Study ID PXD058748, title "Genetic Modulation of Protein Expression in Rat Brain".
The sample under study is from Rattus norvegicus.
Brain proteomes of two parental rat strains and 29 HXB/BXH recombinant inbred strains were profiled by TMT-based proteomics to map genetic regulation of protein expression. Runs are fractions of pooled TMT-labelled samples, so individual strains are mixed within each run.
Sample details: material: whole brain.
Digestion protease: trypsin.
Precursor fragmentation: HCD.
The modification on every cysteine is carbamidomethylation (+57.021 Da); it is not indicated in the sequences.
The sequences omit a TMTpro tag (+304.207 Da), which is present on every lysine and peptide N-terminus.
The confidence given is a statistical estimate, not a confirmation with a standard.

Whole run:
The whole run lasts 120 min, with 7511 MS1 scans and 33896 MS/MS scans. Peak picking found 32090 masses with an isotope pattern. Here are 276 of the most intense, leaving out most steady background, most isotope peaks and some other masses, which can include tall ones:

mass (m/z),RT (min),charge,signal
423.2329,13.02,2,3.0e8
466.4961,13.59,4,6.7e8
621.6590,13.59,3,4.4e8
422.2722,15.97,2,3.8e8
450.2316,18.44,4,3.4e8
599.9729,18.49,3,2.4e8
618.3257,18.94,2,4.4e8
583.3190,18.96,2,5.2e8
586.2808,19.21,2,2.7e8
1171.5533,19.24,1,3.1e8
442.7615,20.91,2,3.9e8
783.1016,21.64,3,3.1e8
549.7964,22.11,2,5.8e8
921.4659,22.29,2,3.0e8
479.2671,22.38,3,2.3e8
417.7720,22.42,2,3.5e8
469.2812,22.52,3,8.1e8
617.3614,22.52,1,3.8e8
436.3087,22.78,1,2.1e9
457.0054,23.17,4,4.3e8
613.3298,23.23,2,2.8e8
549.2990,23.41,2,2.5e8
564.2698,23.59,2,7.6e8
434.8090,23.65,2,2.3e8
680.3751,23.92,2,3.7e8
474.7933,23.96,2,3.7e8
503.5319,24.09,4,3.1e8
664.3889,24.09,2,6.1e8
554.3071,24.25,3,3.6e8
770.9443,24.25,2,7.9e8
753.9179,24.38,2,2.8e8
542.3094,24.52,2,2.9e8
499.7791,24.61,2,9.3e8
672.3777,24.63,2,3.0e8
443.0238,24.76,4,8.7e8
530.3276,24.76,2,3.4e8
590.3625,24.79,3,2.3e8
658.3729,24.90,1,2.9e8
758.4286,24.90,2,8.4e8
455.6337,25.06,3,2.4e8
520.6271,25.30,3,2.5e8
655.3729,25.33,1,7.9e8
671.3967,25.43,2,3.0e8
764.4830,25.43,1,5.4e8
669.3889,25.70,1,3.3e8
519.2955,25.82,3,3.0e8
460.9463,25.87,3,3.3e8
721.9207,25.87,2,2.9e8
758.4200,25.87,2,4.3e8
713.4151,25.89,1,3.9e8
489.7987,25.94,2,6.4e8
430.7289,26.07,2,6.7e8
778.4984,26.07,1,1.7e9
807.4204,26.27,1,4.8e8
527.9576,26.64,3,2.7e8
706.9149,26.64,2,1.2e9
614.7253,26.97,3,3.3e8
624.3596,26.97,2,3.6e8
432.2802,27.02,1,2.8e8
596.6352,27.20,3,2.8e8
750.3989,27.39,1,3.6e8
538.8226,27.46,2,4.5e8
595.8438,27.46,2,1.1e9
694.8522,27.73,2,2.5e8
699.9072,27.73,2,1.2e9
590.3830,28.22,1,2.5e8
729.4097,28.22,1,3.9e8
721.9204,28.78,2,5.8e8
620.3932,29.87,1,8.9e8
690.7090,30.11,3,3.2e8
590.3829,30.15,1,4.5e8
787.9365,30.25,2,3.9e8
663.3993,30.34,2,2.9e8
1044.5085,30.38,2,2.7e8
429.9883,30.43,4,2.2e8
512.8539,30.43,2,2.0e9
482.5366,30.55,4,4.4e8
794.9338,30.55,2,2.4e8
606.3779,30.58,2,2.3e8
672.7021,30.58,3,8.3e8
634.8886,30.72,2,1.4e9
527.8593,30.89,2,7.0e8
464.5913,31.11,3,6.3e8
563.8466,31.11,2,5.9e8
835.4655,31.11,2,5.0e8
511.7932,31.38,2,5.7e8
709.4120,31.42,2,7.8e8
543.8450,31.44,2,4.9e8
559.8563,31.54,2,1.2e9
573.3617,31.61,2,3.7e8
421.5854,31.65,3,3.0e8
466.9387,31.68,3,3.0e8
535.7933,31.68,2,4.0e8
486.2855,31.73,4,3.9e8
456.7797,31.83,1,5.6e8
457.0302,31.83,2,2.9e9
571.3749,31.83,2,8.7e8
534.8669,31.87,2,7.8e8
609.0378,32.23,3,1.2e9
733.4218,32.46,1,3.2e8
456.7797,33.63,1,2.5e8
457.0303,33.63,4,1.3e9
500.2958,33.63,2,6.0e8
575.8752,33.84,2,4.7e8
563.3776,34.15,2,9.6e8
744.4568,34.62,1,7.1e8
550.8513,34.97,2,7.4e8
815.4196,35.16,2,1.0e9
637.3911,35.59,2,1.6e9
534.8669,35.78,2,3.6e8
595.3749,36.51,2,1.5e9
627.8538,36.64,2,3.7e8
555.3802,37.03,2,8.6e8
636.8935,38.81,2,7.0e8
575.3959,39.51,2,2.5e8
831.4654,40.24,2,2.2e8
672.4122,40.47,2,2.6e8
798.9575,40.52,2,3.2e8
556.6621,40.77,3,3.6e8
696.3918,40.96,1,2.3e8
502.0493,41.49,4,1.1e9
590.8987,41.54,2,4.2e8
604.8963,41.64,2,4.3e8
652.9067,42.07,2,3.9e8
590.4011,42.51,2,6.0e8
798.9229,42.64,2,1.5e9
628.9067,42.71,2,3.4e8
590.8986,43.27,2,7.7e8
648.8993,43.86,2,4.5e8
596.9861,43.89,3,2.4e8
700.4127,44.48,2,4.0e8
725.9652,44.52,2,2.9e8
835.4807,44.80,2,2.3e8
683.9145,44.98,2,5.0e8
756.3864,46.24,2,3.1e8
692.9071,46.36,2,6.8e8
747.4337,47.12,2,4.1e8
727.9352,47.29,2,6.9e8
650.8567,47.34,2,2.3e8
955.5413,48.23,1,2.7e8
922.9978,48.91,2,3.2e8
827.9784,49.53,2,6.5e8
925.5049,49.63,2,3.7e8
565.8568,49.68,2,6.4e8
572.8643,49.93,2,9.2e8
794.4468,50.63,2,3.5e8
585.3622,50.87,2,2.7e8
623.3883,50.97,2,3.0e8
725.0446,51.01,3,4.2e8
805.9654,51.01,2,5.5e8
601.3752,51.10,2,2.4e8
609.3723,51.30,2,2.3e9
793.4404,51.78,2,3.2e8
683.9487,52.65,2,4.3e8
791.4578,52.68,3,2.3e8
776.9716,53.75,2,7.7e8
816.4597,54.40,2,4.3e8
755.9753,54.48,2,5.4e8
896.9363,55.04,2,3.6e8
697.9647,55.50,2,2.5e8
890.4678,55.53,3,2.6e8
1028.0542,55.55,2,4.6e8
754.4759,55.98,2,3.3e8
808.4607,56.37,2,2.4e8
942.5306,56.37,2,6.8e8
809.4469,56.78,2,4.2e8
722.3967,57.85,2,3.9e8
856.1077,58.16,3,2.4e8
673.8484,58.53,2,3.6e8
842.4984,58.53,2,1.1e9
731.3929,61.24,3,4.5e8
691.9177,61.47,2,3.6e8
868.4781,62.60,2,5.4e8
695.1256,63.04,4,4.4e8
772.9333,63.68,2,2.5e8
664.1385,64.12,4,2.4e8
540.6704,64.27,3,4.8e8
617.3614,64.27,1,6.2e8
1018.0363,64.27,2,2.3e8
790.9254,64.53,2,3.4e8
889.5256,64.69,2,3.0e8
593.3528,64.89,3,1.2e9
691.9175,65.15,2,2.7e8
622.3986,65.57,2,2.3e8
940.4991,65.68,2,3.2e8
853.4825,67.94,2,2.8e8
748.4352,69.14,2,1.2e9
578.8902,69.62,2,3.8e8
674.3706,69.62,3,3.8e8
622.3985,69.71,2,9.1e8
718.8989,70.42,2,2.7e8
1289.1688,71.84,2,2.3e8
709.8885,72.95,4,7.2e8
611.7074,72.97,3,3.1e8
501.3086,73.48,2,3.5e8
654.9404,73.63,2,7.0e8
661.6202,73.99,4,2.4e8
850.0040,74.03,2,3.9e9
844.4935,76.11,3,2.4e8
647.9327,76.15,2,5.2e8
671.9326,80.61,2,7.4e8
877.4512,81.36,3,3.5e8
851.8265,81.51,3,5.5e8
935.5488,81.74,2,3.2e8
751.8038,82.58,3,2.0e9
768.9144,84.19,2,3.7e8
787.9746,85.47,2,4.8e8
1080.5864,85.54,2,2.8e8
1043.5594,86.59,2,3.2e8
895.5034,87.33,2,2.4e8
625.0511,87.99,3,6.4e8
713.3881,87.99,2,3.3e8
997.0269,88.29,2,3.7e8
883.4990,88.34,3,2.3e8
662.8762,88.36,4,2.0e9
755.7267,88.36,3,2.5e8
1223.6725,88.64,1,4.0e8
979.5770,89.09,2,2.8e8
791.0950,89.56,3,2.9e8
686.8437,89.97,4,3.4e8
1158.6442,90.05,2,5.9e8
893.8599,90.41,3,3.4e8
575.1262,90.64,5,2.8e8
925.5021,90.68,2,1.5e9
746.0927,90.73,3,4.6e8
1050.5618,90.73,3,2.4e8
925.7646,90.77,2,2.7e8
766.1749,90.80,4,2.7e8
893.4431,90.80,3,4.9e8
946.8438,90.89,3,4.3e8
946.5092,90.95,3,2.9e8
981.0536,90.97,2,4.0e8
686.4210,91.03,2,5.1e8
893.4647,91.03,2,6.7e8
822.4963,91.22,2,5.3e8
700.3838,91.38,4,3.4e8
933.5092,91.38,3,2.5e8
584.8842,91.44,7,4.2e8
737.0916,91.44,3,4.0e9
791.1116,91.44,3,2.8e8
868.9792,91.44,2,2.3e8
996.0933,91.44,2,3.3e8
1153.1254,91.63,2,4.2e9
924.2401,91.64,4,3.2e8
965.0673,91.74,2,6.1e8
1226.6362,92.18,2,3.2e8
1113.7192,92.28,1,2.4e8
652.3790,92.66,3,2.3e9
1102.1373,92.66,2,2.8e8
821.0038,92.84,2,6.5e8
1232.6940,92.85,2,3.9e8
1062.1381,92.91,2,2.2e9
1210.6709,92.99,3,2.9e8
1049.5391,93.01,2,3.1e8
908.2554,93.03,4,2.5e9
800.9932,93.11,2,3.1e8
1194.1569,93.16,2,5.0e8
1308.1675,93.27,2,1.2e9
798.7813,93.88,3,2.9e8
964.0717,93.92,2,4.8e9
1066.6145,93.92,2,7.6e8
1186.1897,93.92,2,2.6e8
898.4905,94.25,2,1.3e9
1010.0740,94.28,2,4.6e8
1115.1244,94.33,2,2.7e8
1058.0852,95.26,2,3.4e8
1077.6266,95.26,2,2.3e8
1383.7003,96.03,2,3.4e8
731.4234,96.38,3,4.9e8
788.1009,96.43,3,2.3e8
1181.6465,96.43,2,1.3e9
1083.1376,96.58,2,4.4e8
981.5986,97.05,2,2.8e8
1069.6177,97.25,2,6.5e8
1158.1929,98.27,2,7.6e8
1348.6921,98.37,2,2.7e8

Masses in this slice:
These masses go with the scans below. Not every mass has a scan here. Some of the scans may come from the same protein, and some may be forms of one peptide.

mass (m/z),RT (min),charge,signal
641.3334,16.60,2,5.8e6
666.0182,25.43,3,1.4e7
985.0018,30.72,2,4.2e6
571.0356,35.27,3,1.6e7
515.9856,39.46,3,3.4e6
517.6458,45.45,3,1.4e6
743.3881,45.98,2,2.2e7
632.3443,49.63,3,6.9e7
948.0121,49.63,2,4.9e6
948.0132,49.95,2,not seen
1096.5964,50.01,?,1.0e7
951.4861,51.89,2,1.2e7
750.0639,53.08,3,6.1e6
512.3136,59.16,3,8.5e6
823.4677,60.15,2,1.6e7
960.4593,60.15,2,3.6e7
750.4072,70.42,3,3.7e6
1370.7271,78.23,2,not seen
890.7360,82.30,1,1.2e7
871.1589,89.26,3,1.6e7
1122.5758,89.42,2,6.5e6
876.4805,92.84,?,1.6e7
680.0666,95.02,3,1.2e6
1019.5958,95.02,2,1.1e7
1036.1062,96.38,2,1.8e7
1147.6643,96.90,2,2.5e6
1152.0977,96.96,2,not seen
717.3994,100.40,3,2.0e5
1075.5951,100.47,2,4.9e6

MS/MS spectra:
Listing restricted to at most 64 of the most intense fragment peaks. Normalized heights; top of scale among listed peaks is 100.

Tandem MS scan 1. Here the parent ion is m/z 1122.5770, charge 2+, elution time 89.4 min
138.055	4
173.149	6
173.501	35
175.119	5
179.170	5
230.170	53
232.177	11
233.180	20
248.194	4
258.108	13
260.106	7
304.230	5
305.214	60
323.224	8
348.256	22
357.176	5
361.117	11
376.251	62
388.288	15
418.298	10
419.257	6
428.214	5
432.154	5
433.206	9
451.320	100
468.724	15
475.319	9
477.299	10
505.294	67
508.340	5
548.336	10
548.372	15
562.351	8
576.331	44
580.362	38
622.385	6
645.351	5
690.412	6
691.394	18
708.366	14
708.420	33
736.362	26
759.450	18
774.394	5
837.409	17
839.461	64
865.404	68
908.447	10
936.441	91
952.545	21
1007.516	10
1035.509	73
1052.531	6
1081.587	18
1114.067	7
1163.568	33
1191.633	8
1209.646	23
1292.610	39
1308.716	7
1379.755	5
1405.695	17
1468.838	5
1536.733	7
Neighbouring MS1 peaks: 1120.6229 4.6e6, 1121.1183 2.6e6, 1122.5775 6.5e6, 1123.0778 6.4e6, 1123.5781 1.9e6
Assigned peaks: 258.11 internal QE, 260.11 internal MQ, 305.21 intact tag, 348.26 a1, 357.18 internal VQE, 361.12 internal EAC, 376.25 b1, 428.21 internal EAVQ, 432.15 internal ACEA, 451.32 y1, 477.30 a2, 505.29 b2, 548.34 a3, 562.35 y2-18, 576.33 b3, 580.36 y2, 690.41 y3-18, 691.39 y3-17, 708.37 a4, 708.42 y3, 736.36 b4, 837.41 a5, 839.46 y4, 865.40 b5, 908.45 a6, 936.44 b6, 952.55 y5, 1007.52 a7, 1035.51 b7, 1081.59 y6, 1114.07 p-17^2+, 1163.57 b8, 1191.63 y7-18, 1209.65 y7, 1292.61 b9, 1308.72 y8, 1379.76 y9, 1405.70 b10, 1536.73 b11
First choice: AEACEAVQEIMQEK (prob. 0.99)
From: Trifunctional purine biosynthetic protein adenosine-3 (Gart, A6JLG8)

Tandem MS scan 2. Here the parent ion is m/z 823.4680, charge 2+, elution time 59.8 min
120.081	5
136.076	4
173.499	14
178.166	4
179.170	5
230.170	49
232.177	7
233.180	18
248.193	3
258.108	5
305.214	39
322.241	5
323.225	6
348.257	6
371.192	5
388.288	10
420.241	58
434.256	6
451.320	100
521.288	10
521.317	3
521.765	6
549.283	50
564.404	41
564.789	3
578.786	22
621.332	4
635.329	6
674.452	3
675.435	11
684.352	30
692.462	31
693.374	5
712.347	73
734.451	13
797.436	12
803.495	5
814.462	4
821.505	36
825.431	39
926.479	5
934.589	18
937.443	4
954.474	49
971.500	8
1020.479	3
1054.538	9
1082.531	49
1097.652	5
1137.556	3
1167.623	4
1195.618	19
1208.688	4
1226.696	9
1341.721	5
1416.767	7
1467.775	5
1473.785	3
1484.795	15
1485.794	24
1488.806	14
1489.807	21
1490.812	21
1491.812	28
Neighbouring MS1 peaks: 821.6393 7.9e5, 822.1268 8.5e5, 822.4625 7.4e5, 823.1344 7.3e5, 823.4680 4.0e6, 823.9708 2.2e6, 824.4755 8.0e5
Assigned peaks: 136.08 imm(Y), 258.11 internal EQ, 305.21 intact tag, 371.19 internal IEQ, 420.24 b1, 451.32 y1, 521.29 a2, 549.28 b2, 564.40 y2, 674.45 y3-18, 675.44 y3-17, 684.35 a3, 692.46 y3, 712.35 b3, 797.44 a4, 803.50 y4-18, 814.46 p-18^2+, 821.51 y4, 825.43 b4, 926.48 a5, 934.59 y5, 954.47 b5, 1054.54 a6, 1082.53 b6, 1097.65 y6, 1167.62 a7, 1195.62 b7, 1208.69 y7-18, 1226.70 y7
First choice: DEYIEQLK (prob. 0.99)
From: Cytoskeleton-associated protein 5 (Ckap5, A0A8I6ALB1)

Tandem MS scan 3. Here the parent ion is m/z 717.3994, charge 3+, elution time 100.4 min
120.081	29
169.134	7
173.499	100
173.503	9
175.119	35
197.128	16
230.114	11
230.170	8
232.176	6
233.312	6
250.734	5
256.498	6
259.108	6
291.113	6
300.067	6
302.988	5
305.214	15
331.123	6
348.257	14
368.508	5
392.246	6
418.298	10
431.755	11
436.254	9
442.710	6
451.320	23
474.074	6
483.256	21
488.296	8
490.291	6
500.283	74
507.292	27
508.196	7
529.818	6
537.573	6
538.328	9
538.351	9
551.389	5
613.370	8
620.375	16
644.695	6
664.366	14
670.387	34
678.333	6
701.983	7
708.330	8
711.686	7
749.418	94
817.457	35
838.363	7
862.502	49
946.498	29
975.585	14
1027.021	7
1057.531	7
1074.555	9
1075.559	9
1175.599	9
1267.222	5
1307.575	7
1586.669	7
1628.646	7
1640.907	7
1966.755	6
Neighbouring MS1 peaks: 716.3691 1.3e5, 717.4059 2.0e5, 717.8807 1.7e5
Assigned peaks: 120.08 imm(F), 169.13 internal PV-28, 175.12 y1, 197.13 internal PV, 230.11 internal TQ, 305.21 intact tag, 436.25 b1, 483.26 y4-17, 500.28 y4, 507.29 b2, 613.37 y5, 620.38 b3, 670.39 y6, 749.42 b4, 817.46 y7, 862.50 b5, 946.50 y8, 975.59 b6, 1057.53 y9-17, 1074.56 y9, 1075.56 y9 isotope, 1175.60 y10
First choice: MALELLTQEFGIPVER (prob. 0.99)
From: Alanine--tRNA ligase, cytoplasmic (Aars1, P50475)

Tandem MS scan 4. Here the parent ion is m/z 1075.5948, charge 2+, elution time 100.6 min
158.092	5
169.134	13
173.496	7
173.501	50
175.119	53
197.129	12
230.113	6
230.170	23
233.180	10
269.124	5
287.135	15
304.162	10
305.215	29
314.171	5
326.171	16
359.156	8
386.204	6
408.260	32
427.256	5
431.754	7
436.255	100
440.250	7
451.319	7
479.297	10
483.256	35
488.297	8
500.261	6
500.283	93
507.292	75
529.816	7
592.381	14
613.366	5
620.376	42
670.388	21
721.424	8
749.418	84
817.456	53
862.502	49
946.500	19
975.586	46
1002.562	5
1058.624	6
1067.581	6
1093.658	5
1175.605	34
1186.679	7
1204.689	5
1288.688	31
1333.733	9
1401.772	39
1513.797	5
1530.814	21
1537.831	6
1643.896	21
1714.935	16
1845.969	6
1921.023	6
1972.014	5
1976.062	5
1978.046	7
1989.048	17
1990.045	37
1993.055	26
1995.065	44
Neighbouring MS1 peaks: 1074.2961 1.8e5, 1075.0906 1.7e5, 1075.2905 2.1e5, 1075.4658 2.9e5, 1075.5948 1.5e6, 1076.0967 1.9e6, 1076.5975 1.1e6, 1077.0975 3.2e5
Same neutral mass as scan 3, at another charge and at about the same time. Recurring here: that scan's b6, y1, y4, y5, y6, y7, y8 and y10.
Assigned peaks: 158.09 y1-17, 169.13 internal PV-28, 175.12 y1, 197.13 internal PV, 230.11 internal TQ, 287.14 y2-17, 304.16 y2, 305.22 intact tag, 314.17 internal ALE, 326.17 internal PVE, 359.16 internal TQE, 386.20 y3-17, 408.26 a1, 427.26 internal ALEL, 436.26 b1, 479.30 a2, 483.26 y4-17, 500.28 y4, 507.29 b2, 592.38 a3, 613.37 y5, 620.38 b3, 670.39 y6, 721.42 a4, 749.42 b4, 817.46 y7, 862.50 b5, 946.50 y8, 975.59 b6, 1058.62 b7-18, 1175.61 y10, 1186.68 b8-18, 1204.69 b8, 1288.69 y11, 1333.73 b9, 1401.77 y12, 1513.80 y13-17, 1530.81 y13, 1537.83 b11, 1643.90 y14, 1714.94 y15, 1976.06 b15
First choice: MALELLTQEFGIPVER (prob. 0.99)
From: Alanine--tRNA ligase, cytoplasmic (Aars1, P50475)

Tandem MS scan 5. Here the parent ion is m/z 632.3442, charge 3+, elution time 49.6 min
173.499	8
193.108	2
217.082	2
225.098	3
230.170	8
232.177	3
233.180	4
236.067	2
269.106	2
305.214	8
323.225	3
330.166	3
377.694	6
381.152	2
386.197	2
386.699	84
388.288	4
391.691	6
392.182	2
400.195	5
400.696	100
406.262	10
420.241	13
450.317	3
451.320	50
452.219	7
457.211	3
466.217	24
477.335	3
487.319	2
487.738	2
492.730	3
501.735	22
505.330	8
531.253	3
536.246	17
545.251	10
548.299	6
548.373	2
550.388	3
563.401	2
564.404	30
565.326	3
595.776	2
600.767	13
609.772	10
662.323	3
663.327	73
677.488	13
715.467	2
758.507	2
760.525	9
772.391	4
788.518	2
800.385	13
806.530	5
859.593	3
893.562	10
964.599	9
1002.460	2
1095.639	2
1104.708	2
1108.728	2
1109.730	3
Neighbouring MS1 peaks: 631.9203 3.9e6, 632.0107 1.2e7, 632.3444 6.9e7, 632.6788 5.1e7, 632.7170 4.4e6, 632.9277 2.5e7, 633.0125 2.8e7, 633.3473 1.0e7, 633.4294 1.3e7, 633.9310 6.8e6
Assigned peaks: 217.08 internal SE, 269.11 internal HM, 305.21 intact tag, 330.17 internal SEL, 381.15 internal QDH, 391.69 b4-18^2+, 392.18 b4-17^2+, 400.70 b4^2+, 420.24 b1, 451.32 y1, 457.21 b5-18^2+, 466.22 b5^2+, 492.73 b6-18^2+, 501.74 b6^2+, 536.25 b7-18^2+, 545.25 b7^2+, 548.30 b2, 564.40 y2, 600.77 b8-18^2+, 609.77 b8^2+, 663.33 b3, 677.49 y3, 772.39 a4, 788.52 y4-18, 800.39 b4, 806.53 y4, 893.56 y5, 964.60 y6, 1002.46 b6, 1095.64 y7
First choice: DQDHMASELLK (prob. 0.99)
From: Microtubule-associated protein 6 (Map6, Q63560)

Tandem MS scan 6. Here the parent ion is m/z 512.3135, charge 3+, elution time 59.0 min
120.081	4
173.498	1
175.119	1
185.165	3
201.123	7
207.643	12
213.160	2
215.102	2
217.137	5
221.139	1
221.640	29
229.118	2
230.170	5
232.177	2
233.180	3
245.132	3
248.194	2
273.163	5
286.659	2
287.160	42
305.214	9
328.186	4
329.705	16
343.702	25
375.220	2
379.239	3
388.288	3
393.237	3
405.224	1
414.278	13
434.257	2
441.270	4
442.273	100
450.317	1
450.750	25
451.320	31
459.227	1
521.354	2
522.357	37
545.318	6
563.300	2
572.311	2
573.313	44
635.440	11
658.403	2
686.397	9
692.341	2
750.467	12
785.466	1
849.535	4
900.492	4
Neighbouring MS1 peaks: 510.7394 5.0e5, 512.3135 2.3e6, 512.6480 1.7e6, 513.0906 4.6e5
Assigned peaks: 185.17 internal LV-28, 201.12 internal VE-28, 213.16 internal LV, 217.14 internal ML-28, 221.64 b1^2+, 229.12 internal VE, 245.13 internal ML, 287.16 b2^2+, 305.21 intact tag, 328.19 internal VVE, 343.70 b3^2+, 393.24 b4^2+, 414.28 a1, 441.27 internal LVVE, 442.27 b1, 451.32 y1, 522.36 y2, 545.32 a2, 573.31 b2, 658.40 a3, 686.40 b3, 750.47 y4, 785.47 b4, 849.54 y5
First choice: HMLVVEAK (prob. 0.98)
From: Centrosomal protein of 120 kDa (Cep120, D4A3J3)

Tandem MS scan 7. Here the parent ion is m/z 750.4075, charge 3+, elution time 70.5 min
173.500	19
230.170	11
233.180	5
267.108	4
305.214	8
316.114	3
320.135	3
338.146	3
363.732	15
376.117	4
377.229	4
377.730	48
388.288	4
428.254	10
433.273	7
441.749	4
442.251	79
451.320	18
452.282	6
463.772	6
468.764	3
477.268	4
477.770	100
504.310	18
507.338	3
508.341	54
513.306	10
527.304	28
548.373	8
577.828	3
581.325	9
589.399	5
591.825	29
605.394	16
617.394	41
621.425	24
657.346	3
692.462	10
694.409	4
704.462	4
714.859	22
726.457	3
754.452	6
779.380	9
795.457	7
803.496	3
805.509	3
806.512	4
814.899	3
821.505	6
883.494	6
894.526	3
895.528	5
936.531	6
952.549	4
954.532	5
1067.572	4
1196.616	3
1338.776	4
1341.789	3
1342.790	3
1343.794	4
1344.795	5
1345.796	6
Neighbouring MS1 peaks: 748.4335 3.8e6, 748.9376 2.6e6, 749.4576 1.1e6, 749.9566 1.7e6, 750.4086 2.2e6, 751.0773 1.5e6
Assigned peaks: 267.11 internal HE, 305.21 intact tag, 316.11 internal DEA, 320.14 internal HEA-18, 338.15 internal HEA, 376.12 internal EMD, 377.73 b4^2+, 433.27 b1, 442.25 b5^2+, 451.32 y1, 468.76 y6^2+, 477.77 b6^2+, 504.31 b2, 508.34 y2, 527.30 b7^2+, 589.40 a3, 591.83 b8^2+, 617.39 b3, 621.43 y3, 657.35 b9^2+, 692.46 y4, 714.86 b10^2+, 726.46 a4, 754.45 b4, 779.38 b11^2+, 803.50 y5-18, 814.90 b12^2+, 821.51 y5, 883.49 b5, 936.53 y6, 954.53 b6, 1067.57 y7, 1196.62 y8
First choice: QALHEAVEMDEAIGK (prob. 0.99)
From: Alkaline phosphatase, tissue-nonspecific isozyme (Alpl, P08289)
Apparently also in the isolation window: FEITVGPK, 2+, precursor 749.96. Ions: 548.37 y2, 581.33 b2, 605.39 y3, 694.41 b3, 704.46 y4, 795.46 b4, 805.51 y5, 894.53 b5

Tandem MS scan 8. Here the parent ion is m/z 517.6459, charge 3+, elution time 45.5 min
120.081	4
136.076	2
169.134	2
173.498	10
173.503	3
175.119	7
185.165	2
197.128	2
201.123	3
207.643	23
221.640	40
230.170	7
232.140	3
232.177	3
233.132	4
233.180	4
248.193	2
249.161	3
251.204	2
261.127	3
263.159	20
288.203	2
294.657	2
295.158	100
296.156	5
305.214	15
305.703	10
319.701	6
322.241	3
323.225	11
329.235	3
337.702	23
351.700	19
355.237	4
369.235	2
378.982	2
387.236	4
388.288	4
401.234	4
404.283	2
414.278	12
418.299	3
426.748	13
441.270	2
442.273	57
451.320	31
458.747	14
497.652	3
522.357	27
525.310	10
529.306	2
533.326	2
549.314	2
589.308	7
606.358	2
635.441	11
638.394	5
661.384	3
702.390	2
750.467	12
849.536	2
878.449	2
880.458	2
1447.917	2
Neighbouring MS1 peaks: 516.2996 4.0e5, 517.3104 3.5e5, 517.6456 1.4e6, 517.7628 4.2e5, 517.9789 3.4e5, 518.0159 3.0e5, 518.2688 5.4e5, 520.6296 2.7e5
Against scan 6, this peptide measures about 16.00 Da heavier. The peaks in common include scan 6's b1, b1^2+, y1, y2, y4 and y5. Shifted by that mass, divided by the ion's charge: scan 6's b2 to 589.31, b2^2+ to 295.16, b3 to 702.39, b3^2+ to 351.70, b4^2+ to 401.23.
Assigned peaks: 221.64 b1^2+, 233.13 internal M[Oxidation]L-28, 261.13 internal M[Oxidation]L, 295.16 b2^2+, 305.21 intact tag, 351.70 b3^2+, 401.23 b4^2+, 414.28 a1, 441.27 internal LVVE, 442.27 b1, 451.32 y1, 522.36 y2, 525.31 b2-64, 589.31 b2, 638.39 b3-64, 702.39 b3, 750.47 y4, 849.54 y5
First choice: HM[Oxidation]LVVEAK (prob. 0.95)
From: Centrosomal protein of 120 kDa (Cep120, D4A3J3)

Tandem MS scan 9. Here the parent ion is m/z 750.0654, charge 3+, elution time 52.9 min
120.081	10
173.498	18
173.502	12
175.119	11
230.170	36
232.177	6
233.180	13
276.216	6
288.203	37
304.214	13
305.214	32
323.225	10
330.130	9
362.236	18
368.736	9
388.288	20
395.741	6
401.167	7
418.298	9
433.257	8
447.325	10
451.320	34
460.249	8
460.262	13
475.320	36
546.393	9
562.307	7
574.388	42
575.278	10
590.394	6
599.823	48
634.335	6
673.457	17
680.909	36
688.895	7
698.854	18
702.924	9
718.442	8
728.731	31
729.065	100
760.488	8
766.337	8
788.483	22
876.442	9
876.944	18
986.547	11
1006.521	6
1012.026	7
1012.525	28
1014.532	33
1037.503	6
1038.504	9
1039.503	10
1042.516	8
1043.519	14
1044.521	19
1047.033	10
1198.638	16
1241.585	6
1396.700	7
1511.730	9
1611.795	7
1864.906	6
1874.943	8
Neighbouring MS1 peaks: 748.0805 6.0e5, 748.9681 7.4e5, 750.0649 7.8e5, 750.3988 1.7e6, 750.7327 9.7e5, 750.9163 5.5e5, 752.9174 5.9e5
Assigned peaks: 120.08 imm(F), 304.21 y2^2+, 305.21 intact tag, 362.24 b1, 368.74 y3^2+, 433.26 y4^2+, 447.33 a2, 451.32 y1, 475.32 b2, 546.39 a3, 562.31 y6-18^2+, 574.39 b3, 590.39 y2-17, 599.82 y7^2+, 673.46 b4, 728.73 p-64^3+, 760.49 a5, 788.48 b5, 986.55 b7-64, 1198.64 y7, 1396.70 y9-64, 1511.73 y10-64
First choice: GLVVDM[Oxidation]DGFEEERK (prob. 0.99)
From: Alanine--tRNA ligase, cytoplasmic (Aars1, P50475)

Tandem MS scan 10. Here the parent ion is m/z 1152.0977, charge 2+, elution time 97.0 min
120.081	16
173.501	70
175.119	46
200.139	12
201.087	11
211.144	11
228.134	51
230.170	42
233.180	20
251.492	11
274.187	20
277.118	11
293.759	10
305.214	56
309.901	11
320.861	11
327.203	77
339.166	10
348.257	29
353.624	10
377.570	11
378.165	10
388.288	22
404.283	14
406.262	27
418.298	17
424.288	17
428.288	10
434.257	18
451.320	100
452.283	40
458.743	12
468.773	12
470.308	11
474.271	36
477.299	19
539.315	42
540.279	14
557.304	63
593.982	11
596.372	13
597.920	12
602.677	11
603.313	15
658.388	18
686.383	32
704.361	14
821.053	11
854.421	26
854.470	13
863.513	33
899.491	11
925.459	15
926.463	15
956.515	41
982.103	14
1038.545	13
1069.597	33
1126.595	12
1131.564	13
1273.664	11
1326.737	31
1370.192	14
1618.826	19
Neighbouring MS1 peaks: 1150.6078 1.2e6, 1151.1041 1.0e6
Assigned peaks: 120.08 imm(F), 175.12 y1, 274.19 y2, 305.21 intact tag, 424.29 a1, 452.28 b1, 470.31 y4, 539.32 b2, 658.39 a3, 686.38 b3, 854.47 b5, 863.51 y7, 926.46 y17^2+
First choice: FSFPAPSSEADVFFPVVR (prob. 0.90)
From: AHNAK nucleoprotein 2 (Ahnak2, A0A8I6AAE1)

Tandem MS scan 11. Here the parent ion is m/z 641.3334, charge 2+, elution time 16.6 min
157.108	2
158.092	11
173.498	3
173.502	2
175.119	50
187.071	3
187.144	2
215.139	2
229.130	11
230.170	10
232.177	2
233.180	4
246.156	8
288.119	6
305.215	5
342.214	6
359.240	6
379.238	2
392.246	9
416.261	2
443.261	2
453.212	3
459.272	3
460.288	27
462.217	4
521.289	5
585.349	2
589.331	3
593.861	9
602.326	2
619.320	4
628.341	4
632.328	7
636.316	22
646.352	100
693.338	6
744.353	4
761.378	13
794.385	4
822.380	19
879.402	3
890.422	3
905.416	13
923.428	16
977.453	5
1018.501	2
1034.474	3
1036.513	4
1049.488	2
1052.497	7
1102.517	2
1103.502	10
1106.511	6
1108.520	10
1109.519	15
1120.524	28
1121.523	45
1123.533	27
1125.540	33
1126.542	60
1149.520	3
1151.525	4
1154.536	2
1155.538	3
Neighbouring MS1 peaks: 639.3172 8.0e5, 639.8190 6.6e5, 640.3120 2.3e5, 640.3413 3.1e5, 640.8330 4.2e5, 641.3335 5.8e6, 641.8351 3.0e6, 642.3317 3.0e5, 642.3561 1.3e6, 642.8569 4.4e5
Assigned peaks: 157.11 y1-18, 158.09 y1-17, 175.12 y1, 187.07 internal GE, 187.14 internal TL-28, 215.14 internal TL, 229.13 y2-17, 246.16 y2, 288.12 internal GET, 305.22 intact tag, 342.21 y3-17, 359.24 y3, 392.25 b1, 443.26 y4-17, 460.29 y4, 521.29 b2, 589.33 y5, 628.34 y6-18, 632.33 p-18^2+, 636.32 b3, 646.35 y6, 693.34 b4, 744.35 y7-17, 761.38 y7, 794.39 a5, 822.38 b5, 890.42 y8, 905.42 b6-18, 923.43 b6, 1018.50 b7-18, 1036.51 b7
First choice: SEDGETLAR (prob. 0.99)
From: small monomeric GTPase (Rab37, A0A8I6ALE4)

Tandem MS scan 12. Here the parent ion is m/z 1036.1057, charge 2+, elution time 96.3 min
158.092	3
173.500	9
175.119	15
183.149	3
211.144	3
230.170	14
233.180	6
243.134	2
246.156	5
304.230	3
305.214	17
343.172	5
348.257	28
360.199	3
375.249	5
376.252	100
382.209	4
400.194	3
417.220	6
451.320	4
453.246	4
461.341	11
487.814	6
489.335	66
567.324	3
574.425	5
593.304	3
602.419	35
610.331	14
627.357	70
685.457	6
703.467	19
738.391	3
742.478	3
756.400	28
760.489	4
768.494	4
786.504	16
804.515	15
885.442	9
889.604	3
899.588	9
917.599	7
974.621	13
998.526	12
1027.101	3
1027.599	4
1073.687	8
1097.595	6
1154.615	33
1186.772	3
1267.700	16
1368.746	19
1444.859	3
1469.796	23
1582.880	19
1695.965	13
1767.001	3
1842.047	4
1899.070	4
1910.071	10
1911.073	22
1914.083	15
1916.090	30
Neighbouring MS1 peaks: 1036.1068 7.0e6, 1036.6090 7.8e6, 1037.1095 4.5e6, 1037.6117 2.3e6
Assigned peaks: 158.09 y1-17, 175.12 y1, 183.15 internal PL-28, 211.14 internal PL, 243.13 internal LE, 246.16 y2, 305.21 intact tag, 343.17 y3-17, 348.26 a1, 360.20 y3, 376.25 b1, 382.21 internal PLGN, 400.19 y4-17, 417.22 y4, 453.25 internal PLGNA, 461.34 a2, 489.34 b2, 574.43 a3, 602.42 b3, 610.33 y6-17, 627.36 y6, 685.46 b4-18, 703.47 b4, 738.39 y7-18, 756.40 y7, 786.50 b5-18, 804.52 b5, 885.44 y8, 889.60 a6, 899.59 b6-18, 917.60 b6, 974.62 b7, 998.53 y9, 1027.10 p-18^2+, 1027.60 p-17^2+, 1073.69 b8, 1097.60 y10, 1154.62 y11, 1186.77 b9, 1267.70 y12, 1368.75 y13, 1444.86 b11, 1469.80 y14, 1582.88 y15, 1695.97 y16
First choice: AILTTIGVLEEPLGNAR (prob. 0.99)
From: Protein phosphatase 6, regulatory subunit 2 (Ppp6r2, A0A0G2JV49)

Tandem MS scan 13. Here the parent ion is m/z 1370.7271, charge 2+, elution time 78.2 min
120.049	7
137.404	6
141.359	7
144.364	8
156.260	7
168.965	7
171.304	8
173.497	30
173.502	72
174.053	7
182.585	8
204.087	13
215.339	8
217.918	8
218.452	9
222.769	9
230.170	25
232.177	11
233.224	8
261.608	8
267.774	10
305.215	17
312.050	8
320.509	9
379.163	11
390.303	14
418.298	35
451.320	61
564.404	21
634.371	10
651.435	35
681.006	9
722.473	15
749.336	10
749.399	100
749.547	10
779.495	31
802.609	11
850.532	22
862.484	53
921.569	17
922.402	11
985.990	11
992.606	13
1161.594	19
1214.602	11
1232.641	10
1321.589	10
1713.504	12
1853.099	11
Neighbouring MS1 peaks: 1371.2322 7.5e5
Assigned peaks: 305.22 intact tag, 390.30 a1, 418.30 b1, 451.32 y1, 564.40 y2, 634.37 b3, 651.44 y3, 722.47 y4, 749.40 b4, 779.50 y5, 850.53 y6, 862.48 b5, 921.57 y7, 992.61 y8, 1161.59 b8, 1232.64 b9
First choice: LSEDLPSDAETSAQAAAGASLK (prob. 0.99)
From: AHNAK nucleoprotein 2 (Ahnak2, A0A8I6AAE1)

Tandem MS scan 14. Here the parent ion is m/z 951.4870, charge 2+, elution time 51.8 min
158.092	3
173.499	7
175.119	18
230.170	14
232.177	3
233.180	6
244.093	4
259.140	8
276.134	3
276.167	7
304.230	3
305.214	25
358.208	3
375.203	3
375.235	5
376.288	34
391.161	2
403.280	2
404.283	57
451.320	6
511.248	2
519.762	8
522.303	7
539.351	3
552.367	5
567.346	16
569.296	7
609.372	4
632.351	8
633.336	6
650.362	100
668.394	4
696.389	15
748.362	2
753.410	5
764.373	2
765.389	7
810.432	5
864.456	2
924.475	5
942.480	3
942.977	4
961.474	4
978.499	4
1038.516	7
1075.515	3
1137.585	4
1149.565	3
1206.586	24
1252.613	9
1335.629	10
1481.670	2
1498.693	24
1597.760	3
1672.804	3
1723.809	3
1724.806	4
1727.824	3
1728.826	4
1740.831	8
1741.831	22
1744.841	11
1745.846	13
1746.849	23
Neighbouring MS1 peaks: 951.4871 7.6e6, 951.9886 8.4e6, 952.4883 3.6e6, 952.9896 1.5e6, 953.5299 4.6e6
Assigned peaks: 158.09 y1-17, 175.12 y1, 244.09 internal DQ, 259.14 y2-17, 276.13 internal QF, 276.17 y2, 305.21 intact tag, 358.21 y3-17, 375.20 internal QFV, 375.24 y3, 376.29 a1, 391.16 internal DQF, 404.28 b1, 522.30 y4, 539.35 a2, 567.35 b2, 632.35 y5-18, 633.34 y5-17, 650.36 y5, 668.39 a3, 696.39 b3, 748.36 y6-17, 753.41 b4, 765.39 y6, 810.43 b5, 864.46 y7, 924.48 b6, 942.48 p-18^2+, 942.98 p-17^2+, 961.47 y8-17, 978.50 y8, 1038.52 b7, 1075.52 y9-17, 1137.59 b8, 1149.57 y10, 1206.59 y11, 1252.61 b9, 1335.63 y12, 1481.67 y13-17, 1498.69 y13
First choice: VYEGGNNVDQFVTR (prob. 0.99)
From: N-terminal EF-hand calcium-binding protein 2 (Necab2, F1LQY6)

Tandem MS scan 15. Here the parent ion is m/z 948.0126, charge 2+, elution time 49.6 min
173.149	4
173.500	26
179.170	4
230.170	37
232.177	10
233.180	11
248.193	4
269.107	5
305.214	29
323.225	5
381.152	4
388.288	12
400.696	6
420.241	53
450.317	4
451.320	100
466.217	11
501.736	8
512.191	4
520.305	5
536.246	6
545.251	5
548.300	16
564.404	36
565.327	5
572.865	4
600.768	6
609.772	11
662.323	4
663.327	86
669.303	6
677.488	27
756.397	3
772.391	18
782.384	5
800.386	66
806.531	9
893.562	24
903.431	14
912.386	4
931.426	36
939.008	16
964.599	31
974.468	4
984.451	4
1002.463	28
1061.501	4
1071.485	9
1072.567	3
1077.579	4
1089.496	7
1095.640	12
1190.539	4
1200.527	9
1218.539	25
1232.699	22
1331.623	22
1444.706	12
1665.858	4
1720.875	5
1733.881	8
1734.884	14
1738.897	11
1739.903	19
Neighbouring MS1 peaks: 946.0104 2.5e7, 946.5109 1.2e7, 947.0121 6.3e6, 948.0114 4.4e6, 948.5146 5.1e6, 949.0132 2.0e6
The same neutral mass as scan 5, at another charge and at about the same time. Shared peaks include that scan's b8^2+, y1, y2, y3, y4, y5, y6 and y7.
Assigned peaks: 269.11 internal HM, 305.21 intact tag, 381.15 internal QDH, 420.24 b1, 451.32 y1, 466.22 b5^2+, 501.74 b6^2+, 512.19 internal QDHM, 520.31 a2, 536.25 b7-18^2+, 545.25 b7^2+, 548.30 b2, 564.40 y2, 600.77 b8-18^2+, 609.77 b8^2+, 663.33 b3, 677.49 y3, 772.39 a4, 800.39 b4, 806.53 y4, 893.56 y5, 903.43 a5, 931.43 b5, 939.01 p-18^2+, 964.60 y6, 974.47 a6, 984.45 b6-18, 1002.46 b6, 1061.50 a7, 1071.49 b7-18, 1089.50 b7, 1095.64 y7, 1190.54 a8, 1200.53 b8-18, 1218.54 b8, 1232.70 y8, 1331.62 b9, 1444.71 b10
First choice: DQDHMASELLK (prob. 0.99)
From: Microtubule-associated protein 6 (Map6, Q63560)

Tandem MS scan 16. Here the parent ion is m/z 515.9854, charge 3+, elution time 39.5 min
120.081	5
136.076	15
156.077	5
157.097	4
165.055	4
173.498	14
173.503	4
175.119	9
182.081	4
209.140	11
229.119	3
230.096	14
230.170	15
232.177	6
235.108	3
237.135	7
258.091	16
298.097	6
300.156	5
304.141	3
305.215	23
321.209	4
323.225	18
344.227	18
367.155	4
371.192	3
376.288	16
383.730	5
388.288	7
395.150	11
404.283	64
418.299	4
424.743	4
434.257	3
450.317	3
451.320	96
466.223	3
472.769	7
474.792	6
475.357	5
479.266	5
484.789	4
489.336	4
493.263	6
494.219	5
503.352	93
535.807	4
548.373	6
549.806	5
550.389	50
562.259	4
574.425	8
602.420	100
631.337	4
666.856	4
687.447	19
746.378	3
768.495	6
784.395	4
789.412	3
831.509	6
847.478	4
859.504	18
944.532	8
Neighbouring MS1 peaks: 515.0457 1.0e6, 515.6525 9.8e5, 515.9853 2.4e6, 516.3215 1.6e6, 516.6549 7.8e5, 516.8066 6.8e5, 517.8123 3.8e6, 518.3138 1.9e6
Assigned peaks: 209.14 internal HV-28, 230.10 internal PC-28, 237.14 internal HV, 258.09 internal PC, 298.10 internal CH, 305.22 intact tag, 344.23 y3^2+, 376.29 a1, 395.15 internal PCH, 404.28 b1, 451.32 y1, 472.77 y5^2+, 475.36 a2, 494.22 internal VPCH, 503.35 b2, 550.39 y2, 574.43 a3, 602.42 b3, 687.45 y3, 831.51 a5, 847.48 y4, 859.50 b5, 944.53 y5
First choice: VVVPCHVK (prob. 0.99)
From: Nicolin 1, tubulin polyglutamylase complex subunit (Nicn1, A0A0G2JW73)

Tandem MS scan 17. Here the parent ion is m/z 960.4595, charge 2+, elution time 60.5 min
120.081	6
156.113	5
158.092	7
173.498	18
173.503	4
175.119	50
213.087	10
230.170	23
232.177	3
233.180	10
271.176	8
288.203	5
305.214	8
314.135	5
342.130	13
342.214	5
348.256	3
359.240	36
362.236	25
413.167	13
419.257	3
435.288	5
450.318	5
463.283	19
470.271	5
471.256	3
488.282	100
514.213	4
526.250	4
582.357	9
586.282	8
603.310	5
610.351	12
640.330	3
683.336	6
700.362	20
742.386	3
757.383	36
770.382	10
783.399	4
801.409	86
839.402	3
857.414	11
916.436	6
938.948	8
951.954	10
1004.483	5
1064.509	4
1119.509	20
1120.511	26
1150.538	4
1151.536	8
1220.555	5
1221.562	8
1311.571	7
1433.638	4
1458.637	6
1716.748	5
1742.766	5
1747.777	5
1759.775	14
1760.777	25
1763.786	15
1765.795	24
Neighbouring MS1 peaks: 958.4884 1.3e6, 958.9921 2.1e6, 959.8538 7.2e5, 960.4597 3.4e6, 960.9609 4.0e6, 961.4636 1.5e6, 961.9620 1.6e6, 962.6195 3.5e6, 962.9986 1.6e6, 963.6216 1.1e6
Assigned peaks: 120.08 imm(F), 158.09 y1-17, 175.12 y1, 213.09 internal PD, 271.18 y2-17, 288.20 y2, 305.21 intact tag, 314.14 internal DTP, 342.13 internal PDE, 342.21 y3-17, 359.24 y3, 362.24 b1, 413.17 internal PDEA, 435.29 a2, 463.28 b2, 470.27 y4-18, 471.26 y4-17, 488.28 y4, 526.25 internal PDEAI, 582.36 a3, 586.28 y5-17, 603.31 y5, 610.35 b3, 683.34 y6-17, 700.36 y6, 742.39 a4, 770.38 b4, 783.40 y7-18, 801.41 y7, 839.40 b5-18, 857.41 b5, 916.44 y8, 951.95 p-17^2+, 1004.48 b6, 1119.51 b7, 1120.51 b7 isotope, 1150.54 y10, 1220.56 b8
First choice: GTFCSFDTPDEAIR (prob. 0.99)
From: 4-aminobutyrate aminotransferase, mitochondrial (Abat, P50554)

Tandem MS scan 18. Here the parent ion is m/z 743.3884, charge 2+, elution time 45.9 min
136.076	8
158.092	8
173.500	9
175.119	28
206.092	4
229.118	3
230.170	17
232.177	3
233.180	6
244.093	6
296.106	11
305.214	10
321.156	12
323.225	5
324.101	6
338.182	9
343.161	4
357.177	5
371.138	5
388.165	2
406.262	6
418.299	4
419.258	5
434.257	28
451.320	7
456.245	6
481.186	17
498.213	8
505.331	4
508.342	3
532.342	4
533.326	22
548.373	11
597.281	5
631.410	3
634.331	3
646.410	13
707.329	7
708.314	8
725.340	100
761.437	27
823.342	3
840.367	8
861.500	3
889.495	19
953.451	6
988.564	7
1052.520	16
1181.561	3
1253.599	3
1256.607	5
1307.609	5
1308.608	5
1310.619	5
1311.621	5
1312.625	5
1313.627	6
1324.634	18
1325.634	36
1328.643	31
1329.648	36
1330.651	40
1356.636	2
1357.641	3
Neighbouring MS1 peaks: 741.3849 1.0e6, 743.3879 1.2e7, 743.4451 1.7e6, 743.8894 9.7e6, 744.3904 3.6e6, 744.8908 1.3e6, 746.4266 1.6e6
Assigned peaks: 136.08 imm(Y), 158.09 y1-17, 175.12 y1, 229.12 internal LD, 244.09 internal DQ, 296.11 internal CY-28, 305.21 intact tag, 321.16 y2-17, 324.10 internal CY, 338.18 y2, 343.16 internal DQV, 357.18 internal LDQ, 388.17 internal QVC, 406.26 a1, 434.26 b1, 456.25 internal VLDQ, 481.19 y3-17, 498.21 y3, 505.33 a2, 533.33 b2, 597.28 y4, 646.41 b3, 708.31 y5-17, 725.34 y5, 761.44 b4, 823.34 y6-17, 840.37 y6, 861.50 a5, 889.50 b5, 953.45 y7, 988.56 b6, 1052.52 y8
First choice: EVLDQVCYR (prob. 0.99)
From: Splicing factor 3A subunit 1 (Sf3a1, D3ZQM0)

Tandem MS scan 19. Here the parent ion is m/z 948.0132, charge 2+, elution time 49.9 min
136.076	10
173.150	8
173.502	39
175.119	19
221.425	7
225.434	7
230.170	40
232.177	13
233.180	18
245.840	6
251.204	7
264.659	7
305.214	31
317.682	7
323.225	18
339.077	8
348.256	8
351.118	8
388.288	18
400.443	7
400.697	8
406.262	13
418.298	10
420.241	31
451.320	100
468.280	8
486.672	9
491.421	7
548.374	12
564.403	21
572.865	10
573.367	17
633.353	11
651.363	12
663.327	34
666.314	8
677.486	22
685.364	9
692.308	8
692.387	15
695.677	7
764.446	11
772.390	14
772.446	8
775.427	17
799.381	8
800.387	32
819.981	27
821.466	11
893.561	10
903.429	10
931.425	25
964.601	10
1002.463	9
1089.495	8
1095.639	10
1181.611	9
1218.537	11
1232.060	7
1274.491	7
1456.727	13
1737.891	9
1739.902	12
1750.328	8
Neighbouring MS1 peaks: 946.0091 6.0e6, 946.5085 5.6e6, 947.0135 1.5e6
Same neutral mass as scan 5, in a different charge state and at about the same time. The peaks in common include that scan's b4, b6, y1, y2, y3, y5, y6 and y7.
Assigned peaks: 305.21 intact tag, 420.24 b1, 451.32 y1, 564.40 y2, 663.33 b3, 666.31 b9^2+, 677.49 y3, 772.39 a4, 800.39 b4, 893.56 y5, 903.43 a5, 931.43 b5, 964.60 y6, 1002.46 b6, 1089.50 b7, 1095.64 y7, 1218.54 b8
First choice: DQDHMASELLK (prob. 0.99)
From: Microtubule-associated protein 6 (Map6, Q63560)

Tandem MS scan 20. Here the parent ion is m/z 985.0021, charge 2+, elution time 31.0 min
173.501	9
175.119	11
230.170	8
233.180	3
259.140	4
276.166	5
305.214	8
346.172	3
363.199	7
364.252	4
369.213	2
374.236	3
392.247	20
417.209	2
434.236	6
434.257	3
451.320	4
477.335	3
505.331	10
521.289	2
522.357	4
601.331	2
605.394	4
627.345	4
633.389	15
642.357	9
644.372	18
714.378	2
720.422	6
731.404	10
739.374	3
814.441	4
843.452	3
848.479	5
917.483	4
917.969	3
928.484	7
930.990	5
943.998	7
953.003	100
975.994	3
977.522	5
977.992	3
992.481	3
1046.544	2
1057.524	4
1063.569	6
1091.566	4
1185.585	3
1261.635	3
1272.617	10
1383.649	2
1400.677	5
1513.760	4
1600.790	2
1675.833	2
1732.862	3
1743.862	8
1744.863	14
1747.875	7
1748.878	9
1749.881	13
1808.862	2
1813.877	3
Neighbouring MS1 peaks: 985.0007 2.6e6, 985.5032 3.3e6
Assigned peaks: 175.12 y1, 259.14 y2-17, 276.17 y2, 305.21 intact tag, 346.17 y3-17, 363.20 y3, 364.25 a1, 369.21 internal SPLA, 392.25 b1, 417.21 y4-17, 434.24 y4, 477.34 a2, 505.33 b2, 605.39 a3, 627.35 y6-17, 633.39 b3, 644.37 y6, 714.38 y7-17, 720.42 b4, 731.40 y7, 814.44 y8-64, 848.48 b5, 928.48 y9-64, 953.00 p-64^2+, 975.99 p-18^2+, 977.52 b6, 992.48 y9, 1057.52 y10-64, 1063.57 a7, 1091.57 b7, 1185.59 y11-64, 1261.64 b9-64, 1272.62 y12-64, 1400.68 y13-64, 1513.76 y14-64, 1675.83 b13-18
First choice: SLQSQENM[Oxidation]SPLASTR (prob. 0.99)
From: Endonuclease domain containing 1 (Endod1, D3ZIP8)

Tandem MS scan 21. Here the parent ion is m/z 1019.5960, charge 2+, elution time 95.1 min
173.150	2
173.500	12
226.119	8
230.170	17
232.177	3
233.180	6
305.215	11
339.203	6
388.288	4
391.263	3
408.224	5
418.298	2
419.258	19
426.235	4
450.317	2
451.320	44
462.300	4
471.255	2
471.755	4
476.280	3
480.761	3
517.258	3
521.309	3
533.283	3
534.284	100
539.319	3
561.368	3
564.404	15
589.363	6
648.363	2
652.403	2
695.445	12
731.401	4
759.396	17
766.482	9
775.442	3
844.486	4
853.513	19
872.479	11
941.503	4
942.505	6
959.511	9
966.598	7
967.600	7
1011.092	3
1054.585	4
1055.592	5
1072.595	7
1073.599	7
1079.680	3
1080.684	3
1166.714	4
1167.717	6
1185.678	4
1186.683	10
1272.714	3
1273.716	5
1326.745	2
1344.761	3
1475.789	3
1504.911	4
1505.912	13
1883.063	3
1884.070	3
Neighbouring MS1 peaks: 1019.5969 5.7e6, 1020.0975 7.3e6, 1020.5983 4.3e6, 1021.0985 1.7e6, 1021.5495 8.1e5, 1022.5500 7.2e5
Assigned peaks: 226.12 internal PQ, 305.22 intact tag, 339.20 internal PQL, 391.26 a1, 419.26 b1, 426.24 internal PQLS, 451.32 y1, 517.26 b2-17, 534.28 b2, 539.32 internal PQLSL, 564.40 y2, 652.40 internal PQLSLI, 695.45 y3, 731.40 a4, 759.40 b4, 766.48 y4, 844.49 a5, 853.51 y5, 872.48 b5, 941.50 b6-18, 959.51 b6, 966.60 y6, 967.60 y6 isotope, 1011.09 p-17^2+, 1054.59 b7-18, 1055.59 b7-18 isotope, 1072.60 b7, 1073.60 b7 isotope, 1079.68 y7, 1080.68 y7 isotope, 1166.71 y8, 1185.68 b8, 1272.71 b9, 1273.72 b9 isotope, 1504.91 y11
First choice: NDPQLSLISAMIK (prob. 0.99)
From: RCG55706 (Stam, A0A0G2K9W6)

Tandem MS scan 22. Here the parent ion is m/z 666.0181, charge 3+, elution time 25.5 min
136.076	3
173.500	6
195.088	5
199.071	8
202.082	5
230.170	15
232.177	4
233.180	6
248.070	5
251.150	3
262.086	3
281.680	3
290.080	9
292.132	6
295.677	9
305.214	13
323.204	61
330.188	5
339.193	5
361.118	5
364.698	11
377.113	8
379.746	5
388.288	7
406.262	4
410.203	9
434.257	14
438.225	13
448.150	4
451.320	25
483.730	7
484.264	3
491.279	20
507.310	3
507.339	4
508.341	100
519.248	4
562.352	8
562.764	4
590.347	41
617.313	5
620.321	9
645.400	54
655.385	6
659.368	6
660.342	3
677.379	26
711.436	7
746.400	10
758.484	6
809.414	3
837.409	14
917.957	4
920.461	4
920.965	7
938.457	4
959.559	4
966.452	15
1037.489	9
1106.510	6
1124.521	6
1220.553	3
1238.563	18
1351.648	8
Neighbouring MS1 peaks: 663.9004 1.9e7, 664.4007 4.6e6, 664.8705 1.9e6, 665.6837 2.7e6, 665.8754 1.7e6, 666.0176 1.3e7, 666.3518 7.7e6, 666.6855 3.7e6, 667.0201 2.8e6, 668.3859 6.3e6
Assigned peaks: 195.09 internal HG, 202.08 internal SN, 248.07 internal SC, 251.15 internal IH, 262.09 internal CE-28, 290.08 internal CE, 305.21 intact tag, 323.20 y3^2+, 361.12 internal CEA, 377.11 internal SCE, 379.75 y4^2+, 406.26 a1, 434.26 b1, 448.15 internal SCEA, 451.32 y1, 491.28 b2, 508.34 y2, 562.35 a3, 590.35 b3, 645.40 y3, 659.37 b4-18, 660.34 y9^2+, 677.38 b4, 758.48 y4, 809.41 a5, 837.41 b5, 938.46 a6, 959.56 y6, 966.45 b6, 1037.49 b7, 1106.51 b8-18, 1124.52 b8, 1220.55 b9-18, 1238.56 b9, 1351.65 b10
First choice: EGVSCEASNIHGK (prob. 0.99)
From: Basal cell adhesion molecule (Bcam, Q9ESS6)

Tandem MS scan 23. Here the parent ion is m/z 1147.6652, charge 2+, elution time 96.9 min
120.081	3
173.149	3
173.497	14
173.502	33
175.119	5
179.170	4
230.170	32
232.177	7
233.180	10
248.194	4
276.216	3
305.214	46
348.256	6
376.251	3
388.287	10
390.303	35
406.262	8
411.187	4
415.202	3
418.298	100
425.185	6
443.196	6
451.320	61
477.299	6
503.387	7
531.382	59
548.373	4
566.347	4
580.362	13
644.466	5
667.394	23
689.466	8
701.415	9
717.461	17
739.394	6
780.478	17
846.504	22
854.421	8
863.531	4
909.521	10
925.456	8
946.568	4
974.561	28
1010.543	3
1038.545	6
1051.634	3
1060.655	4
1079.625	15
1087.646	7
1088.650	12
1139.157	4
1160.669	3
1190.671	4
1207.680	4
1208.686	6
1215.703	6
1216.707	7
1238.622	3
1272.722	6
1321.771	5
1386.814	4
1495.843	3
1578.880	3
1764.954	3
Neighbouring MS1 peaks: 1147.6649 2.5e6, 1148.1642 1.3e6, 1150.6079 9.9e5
Assigned peaks: 305.21 intact tag, 390.30 a1, 418.30 b1, 451.32 y1, 503.39 a2, 531.38 b2, 580.36 y2, 667.39 y3, 689.47 a3, 717.46 b3, 780.48 y4, 846.50 b4, 909.52 y5, 946.57 a5, 974.56 b5, 1079.63 y7, 1087.65 b6, 1139.16 p-17^2+, 1207.68 y8, 1208.69 y8 isotope, 1215.70 b7, 1216.71 b7 isotope, 1272.72 b8
First choice: LLWEQLQGLELSEK (prob. 0.99)
From: GRIP1 associated protein 1 (Gripap1, A0A8I6ARM9)

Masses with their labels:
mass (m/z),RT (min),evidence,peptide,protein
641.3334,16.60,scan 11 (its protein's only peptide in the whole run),SEDGETLAR,Rab37 (rests on one peptide)
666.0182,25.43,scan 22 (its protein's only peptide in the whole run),EGVSCEASNIHGK,Bcam (rests on one peptide)
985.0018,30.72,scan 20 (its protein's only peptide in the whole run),SLQSQENM[Oxidation]SPLASTR,Endod1 (rests on one peptide)
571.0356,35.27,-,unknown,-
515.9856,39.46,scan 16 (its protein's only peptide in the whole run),VVVPCHVK,Nicn1 (rests on one peptide)
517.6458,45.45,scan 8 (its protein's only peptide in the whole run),HM[Oxidation]LVVEAK,Cep120 (rests on one peptide)
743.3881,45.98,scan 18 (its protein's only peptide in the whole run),EVLDQVCYR,Sf3a1 (rests on one peptide)
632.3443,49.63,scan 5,DQDHMASELLK,Map6
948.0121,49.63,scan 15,DQDHMASELLK,Map6
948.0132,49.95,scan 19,DQDHMASELLK,Map6
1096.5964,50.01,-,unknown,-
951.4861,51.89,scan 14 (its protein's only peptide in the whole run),VYEGGNNVDQFVTR,Necab2 (rests on one peptide)
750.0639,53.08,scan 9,GLVVDM[Oxidation]DGFEEERK,Aars1
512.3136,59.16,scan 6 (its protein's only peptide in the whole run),HMLVVEAK,Cep120 (rests on one peptide)
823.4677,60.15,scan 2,DEYIEQLK,Ckap5
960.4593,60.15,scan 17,GTFCSFDTPDEAIR,Abat
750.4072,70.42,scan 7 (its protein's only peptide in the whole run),QALHEAVEMDEAIGK,Alpl (rests on one peptide)
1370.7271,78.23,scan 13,LSEDLPSDAETSAQAAAGASLK,Ahnak2
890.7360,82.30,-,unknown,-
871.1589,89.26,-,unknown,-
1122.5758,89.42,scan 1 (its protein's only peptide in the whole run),AEACEAVQEIMQEK,Gart (rests on one peptide)
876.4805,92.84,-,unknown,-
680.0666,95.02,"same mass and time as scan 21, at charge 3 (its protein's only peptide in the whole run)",NDPQLSLISAMIK,Stam (rests on one peptide)
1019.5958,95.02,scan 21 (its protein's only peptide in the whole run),NDPQLSLISAMIK,Stam (rests on one peptide)
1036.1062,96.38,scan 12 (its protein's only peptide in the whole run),AILTTIGVLEEPLGNAR,Ppp6r2 (rests on one peptide)
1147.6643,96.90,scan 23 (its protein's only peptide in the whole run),LLWEQLQGLELSEK,Gripap1 (rests on one peptide)
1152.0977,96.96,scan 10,FSFPAPSSEADVFFPVVR,Ahnak2
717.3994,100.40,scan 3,MALELLTQEFGIPVER,Aars1
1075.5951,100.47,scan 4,MALELLTQEFGIPVER,Aars1

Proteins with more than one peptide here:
- Scans 3, 4 and 9: 2 peptides of Alanine--tRNA ligase, cytoplasmic (Aars1, P50475). These scans cover residues 117-132 and 433-446 of its 968 residues.
- Scans 10 and 13: 2 peptides of AHNAK nucleoprotein 2 (Ahnak2, A0A8I6AAE1). These scans cover residues 1674-1695 and 7060-7077 of its 7434 residues.